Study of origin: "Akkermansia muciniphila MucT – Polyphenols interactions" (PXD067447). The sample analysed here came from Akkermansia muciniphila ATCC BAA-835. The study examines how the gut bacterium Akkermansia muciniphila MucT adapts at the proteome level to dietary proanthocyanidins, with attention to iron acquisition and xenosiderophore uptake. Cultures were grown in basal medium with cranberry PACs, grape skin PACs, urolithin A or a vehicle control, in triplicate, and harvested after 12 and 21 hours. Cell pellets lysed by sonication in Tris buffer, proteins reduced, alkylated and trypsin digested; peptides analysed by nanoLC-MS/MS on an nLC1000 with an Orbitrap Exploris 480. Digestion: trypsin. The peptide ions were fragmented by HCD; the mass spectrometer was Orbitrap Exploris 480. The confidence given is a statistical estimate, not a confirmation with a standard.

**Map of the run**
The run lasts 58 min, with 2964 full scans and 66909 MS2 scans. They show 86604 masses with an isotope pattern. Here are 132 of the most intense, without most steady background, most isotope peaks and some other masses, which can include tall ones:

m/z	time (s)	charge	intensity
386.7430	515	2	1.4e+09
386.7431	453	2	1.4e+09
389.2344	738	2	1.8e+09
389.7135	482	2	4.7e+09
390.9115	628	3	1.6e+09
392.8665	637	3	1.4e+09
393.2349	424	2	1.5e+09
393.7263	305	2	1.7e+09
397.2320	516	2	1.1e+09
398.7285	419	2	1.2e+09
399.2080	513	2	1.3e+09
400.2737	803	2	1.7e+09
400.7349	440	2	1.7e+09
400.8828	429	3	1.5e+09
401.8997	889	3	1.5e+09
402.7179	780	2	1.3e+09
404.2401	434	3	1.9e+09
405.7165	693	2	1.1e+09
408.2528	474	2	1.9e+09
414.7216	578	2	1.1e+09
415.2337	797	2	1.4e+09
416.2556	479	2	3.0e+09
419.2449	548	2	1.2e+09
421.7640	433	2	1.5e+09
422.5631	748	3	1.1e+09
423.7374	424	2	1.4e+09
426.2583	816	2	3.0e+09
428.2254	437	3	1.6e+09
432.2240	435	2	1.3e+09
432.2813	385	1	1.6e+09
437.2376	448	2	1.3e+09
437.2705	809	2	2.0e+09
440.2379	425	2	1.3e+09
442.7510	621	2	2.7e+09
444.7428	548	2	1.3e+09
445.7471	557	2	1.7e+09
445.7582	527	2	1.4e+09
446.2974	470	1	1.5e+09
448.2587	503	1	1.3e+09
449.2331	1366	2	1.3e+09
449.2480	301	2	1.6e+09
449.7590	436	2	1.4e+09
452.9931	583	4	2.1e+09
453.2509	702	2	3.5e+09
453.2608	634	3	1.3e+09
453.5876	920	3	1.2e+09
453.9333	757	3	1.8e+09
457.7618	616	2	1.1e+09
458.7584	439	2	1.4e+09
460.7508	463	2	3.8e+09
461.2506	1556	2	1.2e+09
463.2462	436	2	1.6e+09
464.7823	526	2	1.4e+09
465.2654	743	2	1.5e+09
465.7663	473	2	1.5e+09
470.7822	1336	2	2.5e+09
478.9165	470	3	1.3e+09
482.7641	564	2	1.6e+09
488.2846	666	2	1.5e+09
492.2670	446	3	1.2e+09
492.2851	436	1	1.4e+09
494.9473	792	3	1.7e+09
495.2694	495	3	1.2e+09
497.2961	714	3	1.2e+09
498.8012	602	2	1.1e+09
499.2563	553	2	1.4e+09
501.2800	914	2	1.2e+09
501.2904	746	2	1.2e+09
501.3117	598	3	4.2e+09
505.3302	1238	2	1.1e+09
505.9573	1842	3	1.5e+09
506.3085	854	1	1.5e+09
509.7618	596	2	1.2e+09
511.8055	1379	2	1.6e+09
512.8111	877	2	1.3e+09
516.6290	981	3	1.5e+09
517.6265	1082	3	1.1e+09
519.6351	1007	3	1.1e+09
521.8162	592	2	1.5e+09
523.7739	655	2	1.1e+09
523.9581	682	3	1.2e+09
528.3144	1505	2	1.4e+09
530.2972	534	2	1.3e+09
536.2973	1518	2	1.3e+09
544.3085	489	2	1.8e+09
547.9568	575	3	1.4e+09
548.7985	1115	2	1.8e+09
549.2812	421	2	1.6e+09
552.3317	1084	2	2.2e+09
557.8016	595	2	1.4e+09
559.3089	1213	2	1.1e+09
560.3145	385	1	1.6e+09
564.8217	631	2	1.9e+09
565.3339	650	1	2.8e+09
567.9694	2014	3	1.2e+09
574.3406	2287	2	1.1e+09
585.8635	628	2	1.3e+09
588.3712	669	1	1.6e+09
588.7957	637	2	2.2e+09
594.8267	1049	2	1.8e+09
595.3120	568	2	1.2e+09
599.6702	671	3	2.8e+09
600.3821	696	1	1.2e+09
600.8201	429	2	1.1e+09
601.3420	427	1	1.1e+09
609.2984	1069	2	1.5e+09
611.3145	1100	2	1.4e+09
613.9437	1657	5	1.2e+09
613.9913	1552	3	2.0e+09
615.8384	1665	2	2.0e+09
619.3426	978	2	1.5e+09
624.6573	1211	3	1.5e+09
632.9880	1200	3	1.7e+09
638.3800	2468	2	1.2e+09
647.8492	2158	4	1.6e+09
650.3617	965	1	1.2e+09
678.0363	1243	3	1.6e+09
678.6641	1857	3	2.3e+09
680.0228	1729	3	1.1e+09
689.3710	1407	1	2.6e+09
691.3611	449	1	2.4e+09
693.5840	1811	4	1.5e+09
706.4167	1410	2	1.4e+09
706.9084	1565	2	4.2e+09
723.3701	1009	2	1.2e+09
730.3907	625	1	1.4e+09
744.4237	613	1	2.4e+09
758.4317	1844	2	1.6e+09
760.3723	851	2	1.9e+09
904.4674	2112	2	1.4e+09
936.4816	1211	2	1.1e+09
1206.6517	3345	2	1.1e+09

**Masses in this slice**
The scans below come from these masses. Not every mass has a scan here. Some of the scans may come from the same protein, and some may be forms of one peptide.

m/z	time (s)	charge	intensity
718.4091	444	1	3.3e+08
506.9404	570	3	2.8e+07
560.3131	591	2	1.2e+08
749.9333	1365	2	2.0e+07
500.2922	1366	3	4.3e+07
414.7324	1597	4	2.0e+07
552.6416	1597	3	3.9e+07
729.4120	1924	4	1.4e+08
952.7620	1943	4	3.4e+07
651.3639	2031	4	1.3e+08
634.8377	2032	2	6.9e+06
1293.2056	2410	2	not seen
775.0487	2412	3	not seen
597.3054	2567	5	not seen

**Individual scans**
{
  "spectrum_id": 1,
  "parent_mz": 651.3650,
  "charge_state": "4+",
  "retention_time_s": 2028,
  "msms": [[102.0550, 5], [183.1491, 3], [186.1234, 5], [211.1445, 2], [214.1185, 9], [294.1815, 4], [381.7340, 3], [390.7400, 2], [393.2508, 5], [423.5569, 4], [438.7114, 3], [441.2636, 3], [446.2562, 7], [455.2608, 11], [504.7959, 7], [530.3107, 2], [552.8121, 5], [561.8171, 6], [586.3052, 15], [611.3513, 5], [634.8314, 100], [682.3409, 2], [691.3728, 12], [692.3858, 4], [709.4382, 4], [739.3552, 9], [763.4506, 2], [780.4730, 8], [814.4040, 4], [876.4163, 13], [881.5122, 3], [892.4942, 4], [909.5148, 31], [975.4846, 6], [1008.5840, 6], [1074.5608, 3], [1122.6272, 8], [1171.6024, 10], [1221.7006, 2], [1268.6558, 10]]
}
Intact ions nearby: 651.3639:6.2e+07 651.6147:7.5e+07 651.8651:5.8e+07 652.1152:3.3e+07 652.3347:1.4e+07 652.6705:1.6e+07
Annotated peaks:
| m/z | ion |
|---|---|
| 682.3409 | y6 |
| 739.3552 | y7 +G |
| 876.4163 | y8 +H |
| 438.7114 | y8++ |
| 975.4846 | y9 +V |
| 1074.5608 | y10 +V |
| 1171.6024 | y11 +P |
| 586.3052 | y11++ |
| 1268.6558 | y12 +P |
| 634.8314 | y12++ |
| 423.5569 | y12+++ |
| 691.3728 | y13++ +L |
| 709.4382 | b6 |
| 780.4730 | b7 +A |
| 390.7400 | b7++ |
| 909.5148 | b8 +E |
| 455.2608 | b8++ |
| 1008.5840 | b9 +V |
| 504.7959 | b9++ |
| 1122.6272 | b10 +N |
| 561.8171 | b10++ |
| 1221.7006 | b11 +V |
| 611.3513 | b11++ |
| 763.4506 | b7-NH3 |
| 381.7340 | b7-H2O++ |
| 892.4942 | b8-NH3 |
| 446.2562 | b8-H2O++ |
| 552.8121 | b10-H2O++ |
| 183.1491 | internal-PL-CO |
| 186.1234 | internal-VN-CO |
| 211.1445 | internal-PL |
| 214.1185 | internal-VN |
| 294.1815 | internal-PPV |
| 393.2508 | internal-PPVV |
| 530.3107 | internal-PPVVH |
| 102.0550 | imm E |
Possible sequences:
1. QLRPLTAEVNVLPPVVHGSAMFAR, 99%

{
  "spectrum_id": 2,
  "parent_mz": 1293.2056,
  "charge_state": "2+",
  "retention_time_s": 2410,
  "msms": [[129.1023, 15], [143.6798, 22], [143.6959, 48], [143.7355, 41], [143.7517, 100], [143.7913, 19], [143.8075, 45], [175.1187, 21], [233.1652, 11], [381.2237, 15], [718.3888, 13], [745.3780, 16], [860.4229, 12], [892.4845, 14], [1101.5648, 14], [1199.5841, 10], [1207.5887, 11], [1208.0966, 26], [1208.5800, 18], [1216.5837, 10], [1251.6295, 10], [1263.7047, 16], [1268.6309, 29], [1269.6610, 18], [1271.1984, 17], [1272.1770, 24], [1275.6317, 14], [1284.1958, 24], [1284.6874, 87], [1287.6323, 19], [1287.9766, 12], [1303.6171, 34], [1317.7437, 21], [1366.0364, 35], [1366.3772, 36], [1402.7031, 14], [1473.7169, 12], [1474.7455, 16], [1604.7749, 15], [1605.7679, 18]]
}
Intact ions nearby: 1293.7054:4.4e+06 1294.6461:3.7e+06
Annotated peaks:
| m/z | ion |
|---|---|
| 175.1187 | y1 +R |
| 381.2237 | b3 +[Gln->pyro-Glu]-QLR |
| 892.4845 | b8 |
| 1317.7437 | b12 |
| 1251.6295 | y12-NH3 |
| 1284.1958 | p-H2O++ |
| 1284.6874 | p-NH3++ |
Possible sequences:
1. [Gln->pyro-Glu]-QLRPLTAEVNVLPPVVHGSAMFAR, 60%

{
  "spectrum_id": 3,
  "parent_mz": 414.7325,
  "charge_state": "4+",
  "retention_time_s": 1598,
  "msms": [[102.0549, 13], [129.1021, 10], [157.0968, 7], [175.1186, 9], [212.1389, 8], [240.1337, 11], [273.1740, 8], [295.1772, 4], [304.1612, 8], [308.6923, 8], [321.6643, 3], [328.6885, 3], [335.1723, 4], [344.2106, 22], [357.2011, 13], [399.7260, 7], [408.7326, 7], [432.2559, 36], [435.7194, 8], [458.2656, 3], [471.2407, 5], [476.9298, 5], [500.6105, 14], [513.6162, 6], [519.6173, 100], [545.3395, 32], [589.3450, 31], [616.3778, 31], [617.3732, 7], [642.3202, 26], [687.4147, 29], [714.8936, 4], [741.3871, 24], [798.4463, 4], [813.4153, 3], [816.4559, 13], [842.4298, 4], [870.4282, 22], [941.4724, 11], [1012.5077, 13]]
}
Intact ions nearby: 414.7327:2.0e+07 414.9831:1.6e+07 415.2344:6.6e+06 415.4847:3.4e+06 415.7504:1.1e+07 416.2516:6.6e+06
Annotated peaks:
| m/z | ion |
|---|---|
| 175.1186 | y1 +R |
| 304.1612 | y2 +E |
| 432.2559 | y3 +K |
| 545.3395 | y4 +I |
| 273.1740 | y4++ |
| 616.3778 | y5 +A |
| 308.6923 | y5++ |
| 687.4147 | y6 +A |
| 344.2106 | y6++ |
| 816.4559 | y7 +E |
| 408.7326 | y7++ |
| 458.2656 | y8++ +V |
| 714.8936 | y12++ |
| 476.9298 | y12+++ |
| 500.6105 | y13+++ +A |
| 519.6173 | y14+++ +G |
| 157.0968 | b2 +VG |
| 741.3871 | b7 |
| 798.4463 | y7-H2O |
| 399.7260 | y7-H2O++ |
| 129.1021 | a2 |
| 102.0549 | imm E |
Possible sequences:
1. VGALRDEVEAAIKER, 99%

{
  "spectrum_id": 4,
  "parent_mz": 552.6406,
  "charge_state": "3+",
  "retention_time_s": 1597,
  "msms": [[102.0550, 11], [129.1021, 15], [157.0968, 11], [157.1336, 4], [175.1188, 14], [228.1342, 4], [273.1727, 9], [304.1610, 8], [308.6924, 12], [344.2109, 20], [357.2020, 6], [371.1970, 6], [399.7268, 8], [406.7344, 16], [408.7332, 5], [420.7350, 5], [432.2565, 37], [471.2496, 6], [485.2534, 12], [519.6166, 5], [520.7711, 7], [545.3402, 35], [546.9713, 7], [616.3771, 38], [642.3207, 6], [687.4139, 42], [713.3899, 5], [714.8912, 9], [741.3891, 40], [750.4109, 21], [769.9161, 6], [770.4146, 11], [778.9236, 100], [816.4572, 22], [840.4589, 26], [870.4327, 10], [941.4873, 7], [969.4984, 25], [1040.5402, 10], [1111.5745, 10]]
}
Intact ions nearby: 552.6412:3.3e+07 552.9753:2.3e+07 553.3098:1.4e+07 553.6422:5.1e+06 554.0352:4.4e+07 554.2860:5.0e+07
The same neutral mass as scan 3, at another charge and at about the same time. Recurring here: that scan's y5, y5++, y6, y6++, y7, y7++, y12++ and y14+++.
Annotated peaks:
| m/z | ion |
|---|---|
| 175.1188 | y1 +R |
| 304.1610 | y2 +E |
| 432.2565 | y3 +K |
| 545.3402 | y4 +I |
| 273.1727 | y4++ |
| 616.3771 | y5 +A |
| 308.6924 | y5++ |
| 687.4139 | y6 +A |
| 344.2109 | y6++ |
| 816.4572 | y7 +E |
| 408.7332 | y7++ |
| 714.8912 | y12++ |
| 750.4109 | y13++ +A |
| 778.9236 | y14++ +G |
| 519.6166 | y14+++ |
| 157.0968 | b2 +VG |
| 228.1342 | b3 +A |
| 741.3891 | b7 |
| 371.1970 | b7++ |
| 840.4589 | b8 +V |
| 420.7350 | b8++ |
| 969.4984 | b9 +E |
| 485.2534 | b9++ |
| 1040.5402 | b10 +A |
| 520.7711 | b10++ |
| 1111.5745 | b11 +A |
| 399.7268 | y7-H2O++ |
| 769.9161 | y14-H2O++ |
| 770.4146 | y14-NH3++ |
| 129.1021 | a2 |
| 713.3899 | a7 |
| 102.0550 | imm E |
Possible sequences:
1. VGALRDEVEAAIKER, 99%

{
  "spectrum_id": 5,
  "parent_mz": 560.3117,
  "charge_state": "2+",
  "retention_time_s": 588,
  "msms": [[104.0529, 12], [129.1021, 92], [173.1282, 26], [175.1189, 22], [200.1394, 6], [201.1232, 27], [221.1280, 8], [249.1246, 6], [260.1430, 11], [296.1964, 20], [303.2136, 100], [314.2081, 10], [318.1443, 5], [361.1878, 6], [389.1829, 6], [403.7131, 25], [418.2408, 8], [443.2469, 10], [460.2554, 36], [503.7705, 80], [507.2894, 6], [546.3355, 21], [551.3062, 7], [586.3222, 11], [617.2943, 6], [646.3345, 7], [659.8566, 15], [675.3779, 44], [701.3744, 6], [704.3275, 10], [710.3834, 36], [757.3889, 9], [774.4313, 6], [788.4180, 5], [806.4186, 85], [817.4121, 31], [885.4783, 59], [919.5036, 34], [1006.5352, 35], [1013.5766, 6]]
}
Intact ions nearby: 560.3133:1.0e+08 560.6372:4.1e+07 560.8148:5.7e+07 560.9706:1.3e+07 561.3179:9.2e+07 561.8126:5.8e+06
Annotated peaks:
| m/z | ion |
|---|---|
| 175.1189 | y1 +R |
| 303.2136 | y2 +K |
| 418.2408 | y3 +D |
| 546.3355 | y4 +K |
| 675.3779 | y5 +E |
| 806.4186 | y6 +M |
| 403.7131 | y6++ |
| 919.5036 | y7 +I |
| 460.2554 | y7++ |
| 1006.5352 | y8 +S |
| 503.7705 | y8++ |
| 201.1232 | b2 +IS |
| 314.2081 | b3 +I |
| 817.4121 | b7 |
| 296.1964 | b3-H2O |
| 173.1282 | a2 |
| 551.3062 | p-H2O++ |
| 389.1829 | internal-MEK |
| 104.0529 | imm M |
Possible sequences:
1. ISIMEKDKR, 99%

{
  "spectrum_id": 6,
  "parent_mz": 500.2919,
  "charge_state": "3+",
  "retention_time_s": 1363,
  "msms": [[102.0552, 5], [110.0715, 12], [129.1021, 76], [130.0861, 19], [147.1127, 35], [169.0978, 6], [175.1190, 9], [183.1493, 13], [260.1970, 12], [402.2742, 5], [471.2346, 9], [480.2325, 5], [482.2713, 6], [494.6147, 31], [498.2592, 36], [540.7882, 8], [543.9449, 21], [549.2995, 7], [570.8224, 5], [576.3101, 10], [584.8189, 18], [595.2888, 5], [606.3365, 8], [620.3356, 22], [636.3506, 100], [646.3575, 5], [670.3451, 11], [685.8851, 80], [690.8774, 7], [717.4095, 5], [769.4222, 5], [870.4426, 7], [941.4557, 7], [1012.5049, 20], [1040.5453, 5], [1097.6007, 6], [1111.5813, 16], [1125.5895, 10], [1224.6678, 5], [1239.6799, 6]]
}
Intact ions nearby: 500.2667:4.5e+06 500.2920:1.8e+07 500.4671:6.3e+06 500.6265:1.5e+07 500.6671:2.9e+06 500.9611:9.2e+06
Annotated peaks:
| m/z | ion |
|---|---|
| 147.1127 | y1 +K |
| 260.1970 | y2 +I |
| 402.2742 | y4 +AA |
| 636.3506 | y12++ |
| 685.8851 | y13++ +V |
| 1097.6007 | b10 |
| 549.2995 | b10++ |
| 584.8189 | b11++ +A |
| 1239.6799 | b12 +A |
| 620.3356 | b12++ |
| 129.1021 | y1-H2O |
| 130.0861 | y1-NH3 |
| 540.7882 | b10-NH3++ |
| 576.3101 | b11-NH3++ |
| 494.6147 | p-NH3+++ |
| 102.0552 | imm E |
Possible sequences:
1. KVGALRDEVEAAIK, 90%

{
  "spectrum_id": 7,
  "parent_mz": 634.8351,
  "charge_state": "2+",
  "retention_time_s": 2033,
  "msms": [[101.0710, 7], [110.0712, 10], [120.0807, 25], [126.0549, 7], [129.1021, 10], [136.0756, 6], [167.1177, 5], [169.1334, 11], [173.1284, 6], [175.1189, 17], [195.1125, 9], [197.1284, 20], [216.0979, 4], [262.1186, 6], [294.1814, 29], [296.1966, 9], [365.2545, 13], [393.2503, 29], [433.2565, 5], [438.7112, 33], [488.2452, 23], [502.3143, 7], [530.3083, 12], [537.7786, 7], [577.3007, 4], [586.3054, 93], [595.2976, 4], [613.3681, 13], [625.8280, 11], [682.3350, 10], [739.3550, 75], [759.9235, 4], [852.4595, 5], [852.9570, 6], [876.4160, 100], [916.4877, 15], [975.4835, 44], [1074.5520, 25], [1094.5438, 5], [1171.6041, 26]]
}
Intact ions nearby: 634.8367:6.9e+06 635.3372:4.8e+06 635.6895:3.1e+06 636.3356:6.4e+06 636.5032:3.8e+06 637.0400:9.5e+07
Relative to scan 1, the neutral mass is about 1333.78 Da lighter. Recurring here: that scan's y6, y7, y8, y8++, y9, y10, y11 and y11++.
Annotated peaks:
| m/z | ion |
|---|---|
| 175.1189 | y1 +R |
| 595.2976 | y5 |
| 682.3350 | y6 +S |
| 739.3550 | y7 +G |
| 876.4160 | y8 +H |
| 438.7112 | y8++ |
| 975.4835 | y9 +V |
| 488.2452 | y9++ |
| 1074.5520 | y10 +V |
| 537.7786 | y10++ |
| 1171.6041 | y11 +P |
| 586.3054 | y11++ |
| 195.1125 | b2 +PP |
| 294.1814 | b3 +V |
| 393.2503 | b4 +V |
| 530.3083 | b5 +H |
| 1094.5438 | b11 |
| 577.3007 | y11-H2O++ |
| 167.1177 | a2 |
| 365.2545 | a4 |
| 502.3143 | a5 |
| 625.8280 | p-H2O++ |
| 169.1334 | internal-PV-CO |
| 197.1284 | internal-PV |
| 216.0979 | internal-GSA |
| 296.1966 | internal-PVV |
| 433.2565 | internal-PVVH |
| 110.0712 | imm H |
| 120.0807 | imm F |
Possible sequences:
1. PPVVHGSAMFAR, 99%

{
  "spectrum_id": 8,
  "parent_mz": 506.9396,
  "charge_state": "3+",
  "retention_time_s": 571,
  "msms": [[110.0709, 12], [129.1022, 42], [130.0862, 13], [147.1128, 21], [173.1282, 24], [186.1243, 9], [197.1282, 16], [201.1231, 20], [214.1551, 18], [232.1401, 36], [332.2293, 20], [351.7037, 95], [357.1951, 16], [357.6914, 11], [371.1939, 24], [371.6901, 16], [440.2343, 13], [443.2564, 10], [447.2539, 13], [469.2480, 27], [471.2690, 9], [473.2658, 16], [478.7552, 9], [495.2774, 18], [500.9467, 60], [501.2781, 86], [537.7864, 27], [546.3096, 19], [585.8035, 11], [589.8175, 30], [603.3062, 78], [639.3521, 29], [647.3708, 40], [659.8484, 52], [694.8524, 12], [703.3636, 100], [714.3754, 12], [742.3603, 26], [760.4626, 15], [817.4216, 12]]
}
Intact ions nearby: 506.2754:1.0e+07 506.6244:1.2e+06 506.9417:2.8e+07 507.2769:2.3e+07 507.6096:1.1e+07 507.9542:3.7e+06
Relative to scan 5, this peptide measures about 399.19 Da heavier. The peaks in common include scan 5's b2. Shifted by that mass, divided by the ion's charge: that scan's y6++ to 603.3062 (y10++ here), y7++ to 659.8484 (y11++ here), y8++ to 703.3636 (y12++ here).
Annotated peaks:
| m/z | ion |
|---|---|
| 232.1401 | y2 +GR |
| 351.7037 | y6++ |
| 537.7864 | y9++ +EKD |
| 603.3062 | y10++ +M |
| 659.8484 | y11++ +I |
| 440.2343 | y11+++ |
| 703.3636 | y12++ +S |
| 469.2480 | y12+++ |
| 201.1231 | b2 +IS |
| 694.8524 | y12-NH3++ |
| 173.1282 | a2 |
| 471.2690 | internal-DKRA |
Possible sequences:
1. ISIMEKDKRADGR, 99%

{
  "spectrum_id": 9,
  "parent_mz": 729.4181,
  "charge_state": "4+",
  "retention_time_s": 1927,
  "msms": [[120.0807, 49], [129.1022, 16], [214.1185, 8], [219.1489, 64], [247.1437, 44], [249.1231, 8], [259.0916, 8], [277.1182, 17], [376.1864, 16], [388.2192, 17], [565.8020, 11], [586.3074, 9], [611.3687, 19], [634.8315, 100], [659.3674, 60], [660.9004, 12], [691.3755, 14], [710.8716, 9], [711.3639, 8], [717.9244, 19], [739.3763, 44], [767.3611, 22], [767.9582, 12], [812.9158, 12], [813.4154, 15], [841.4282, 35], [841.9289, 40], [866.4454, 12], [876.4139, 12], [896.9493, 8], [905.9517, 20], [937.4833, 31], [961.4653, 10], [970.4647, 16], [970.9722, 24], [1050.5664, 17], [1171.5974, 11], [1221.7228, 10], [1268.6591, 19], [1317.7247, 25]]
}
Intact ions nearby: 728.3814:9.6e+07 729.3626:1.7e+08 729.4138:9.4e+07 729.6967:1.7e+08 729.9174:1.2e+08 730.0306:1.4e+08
Compared with scan 1, the neutral mass is about 312.21 Da heavier. Shared peaks include that scan's y8, y11, y11++, y12, y12++ and y13++. Shifted by that mass, divided by the ion's charge: scan 1's b8 to 1221.7228 (b11 here), b8++ to 611.3687 (b11++ here), b9++ to 660.9004 (b12++ here), b10++ to 717.9244 (b13++ here).
Annotated peaks:
| m/z | ion |
|---|---|
| 876.4139 | y8 |
| 1171.5974 | y11 +PVV |
| 586.3074 | y11++ |
| 1268.6591 | y12 +P |
| 634.8315 | y12++ |
| 691.3755 | y13++ +L |
| 1221.7228 | b11 |
| 611.3687 | b11++ |
| 660.9004 | b12++ +V |
| 717.9244 | b13++ +N |
| 120.0807 | imm F |
Possible sequences:
1. ALKQLRPLTAEVNVLPPVVHGSAMFAR, 90%
Likely also present: VFEEGFGCPGLIAVHQNPSGK/3 at m/z 729.36, with b2 247.1437, b3 376.1864, y4 388.2192, y8 866.4454, y9 937.4833, y10 1050.5664, y13 1317.7247

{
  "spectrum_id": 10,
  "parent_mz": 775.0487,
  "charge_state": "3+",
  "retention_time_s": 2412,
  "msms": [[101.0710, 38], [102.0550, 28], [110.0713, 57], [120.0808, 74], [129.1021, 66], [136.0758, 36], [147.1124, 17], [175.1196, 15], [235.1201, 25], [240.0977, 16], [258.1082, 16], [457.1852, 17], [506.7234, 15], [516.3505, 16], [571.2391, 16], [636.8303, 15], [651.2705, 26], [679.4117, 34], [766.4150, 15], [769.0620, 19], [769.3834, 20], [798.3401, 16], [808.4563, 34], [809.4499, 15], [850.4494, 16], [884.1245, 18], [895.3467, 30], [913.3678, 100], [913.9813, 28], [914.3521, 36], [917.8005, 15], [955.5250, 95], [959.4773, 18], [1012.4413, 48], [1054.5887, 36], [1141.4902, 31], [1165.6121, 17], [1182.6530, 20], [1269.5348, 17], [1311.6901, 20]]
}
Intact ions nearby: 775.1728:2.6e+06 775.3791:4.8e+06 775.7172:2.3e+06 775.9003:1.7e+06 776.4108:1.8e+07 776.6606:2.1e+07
Annotated peaks:
| m/z | ion |
|---|---|
| 147.1124 | y1 +K |
| 516.3505 | y4 +IQK |
| 679.4117 | y5 +Y |
| 808.4563 | y6 +E |
| 955.5250 | y7 +F |
| 1054.5887 | y8 +V |
| 1182.6530 | y9 +Q |
| 1311.6901 | y10 +E |
| 235.1201 | b2 +HP |
| 651.2705 | b6 |
| 798.3401 | b7 +F |
| 913.3678 | b8 +D |
| 457.1852 | b8++ |
| 1012.4413 | b9 +V |
| 506.7234 | b9++ |
| 1141.4902 | b10 +E |
| 571.2391 | b10++ |
| 1269.5348 | b11 +Q |
| 129.1021 | y1-H2O |
| 1165.6121 | y9-NH3 |
| 895.3467 | b8-H2O |
| 240.0977 | internal-EQ-H2O |
| 258.1082 | internal-EQ |
| 101.0710 | imm Q |
| 102.0550 | imm E |
| 110.0713 | imm H |
| 120.0808 | imm F |
| 136.0758 | imm Y |
Possible sequences:
1. HPEATDFDVEQVFEYIQKK, 99%

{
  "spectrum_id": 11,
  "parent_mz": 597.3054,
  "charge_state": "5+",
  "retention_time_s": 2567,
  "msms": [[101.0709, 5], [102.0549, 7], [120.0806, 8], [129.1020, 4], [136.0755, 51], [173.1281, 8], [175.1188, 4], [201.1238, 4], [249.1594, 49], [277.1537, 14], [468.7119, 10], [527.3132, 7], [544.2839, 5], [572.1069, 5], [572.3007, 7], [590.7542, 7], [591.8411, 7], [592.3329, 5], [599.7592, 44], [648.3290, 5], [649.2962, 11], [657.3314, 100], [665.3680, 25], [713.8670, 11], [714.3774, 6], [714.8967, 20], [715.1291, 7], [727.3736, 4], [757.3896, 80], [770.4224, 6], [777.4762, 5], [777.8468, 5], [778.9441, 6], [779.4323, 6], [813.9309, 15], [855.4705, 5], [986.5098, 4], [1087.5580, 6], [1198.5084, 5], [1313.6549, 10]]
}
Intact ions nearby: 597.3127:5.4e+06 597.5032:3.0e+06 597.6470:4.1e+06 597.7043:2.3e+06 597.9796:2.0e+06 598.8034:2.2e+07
Annotated peaks:
| m/z | ion |
|---|---|
| 175.1188 | y1 +R |
| 777.4762 | y6 |
| 527.3132 | y8++ +YI |
| 591.8411 | y9++ +E |
| 665.3680 | y10++ +F |
| 714.8967 | y11++ +V |
| 778.9441 | y12++ +Q |
| 649.2962 | b5 |
| 468.7119 | b8++ +ATD |
| 1198.5084 | b10 +FD |
| 599.7592 | b10++ |
| 777.8468 | b13++ +VEQ |
| 770.4224 | y12-NH3++ |
| 590.7542 | b10-H2O++ |
| 102.0549 | a1 |
| 101.0709 | imm Q |
| 120.0806 | imm F |
| 136.0755 | imm Y |
Possible sequences:
1. ERHPEATDFDVEQVFEYIQKKAFR, 90%
Likely also present: YLSLPETMKEYFLR/3 at m/z 597.31, with b2 277.1537, y5 727.3736, y6 855.4705, y7 986.5098, y8 1087.5580, y10 1313.6549

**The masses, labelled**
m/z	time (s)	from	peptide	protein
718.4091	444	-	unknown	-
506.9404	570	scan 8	ISIMEKDKRADGR	pnp
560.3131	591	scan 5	ISIMEKDKR	pnp
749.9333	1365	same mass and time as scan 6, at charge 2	KVGALRDEVEAAIK	pnp
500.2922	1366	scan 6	KVGALRDEVEAAIK	pnp
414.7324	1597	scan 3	VGALRDEVEAAIKER	pnp
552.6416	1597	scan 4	VGALRDEVEAAIKER	pnp
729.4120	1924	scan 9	ALKQLRPLTAEVNVLPPVVHGSAMFAR	pnp
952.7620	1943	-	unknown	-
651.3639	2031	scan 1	QLRPLTAEVNVLPPVVHGSAMFAR	pnp
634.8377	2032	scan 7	PPVVHGSAMFAR	pnp
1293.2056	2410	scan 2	[Gln->pyro-Glu]-QLRPLTAEVNVLPPVVHGSAMFAR (uncertain)	pnp, if the peptide is right
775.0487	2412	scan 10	HPEATDFDVEQVFEYIQKK	pnp
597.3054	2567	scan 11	ERHPEATDFDVEQVFEYIQKKAFR	pnp

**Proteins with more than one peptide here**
- Scans 1, 3, 4, 5, 6, 7, 8, 9, 10 and 11: 9 peptides of Polyribonucleotide nucleotidyltransferase (pnp, B2UNA9). These scans cover residues 268-345 of its 714 residues. Scan 2 may belong here too.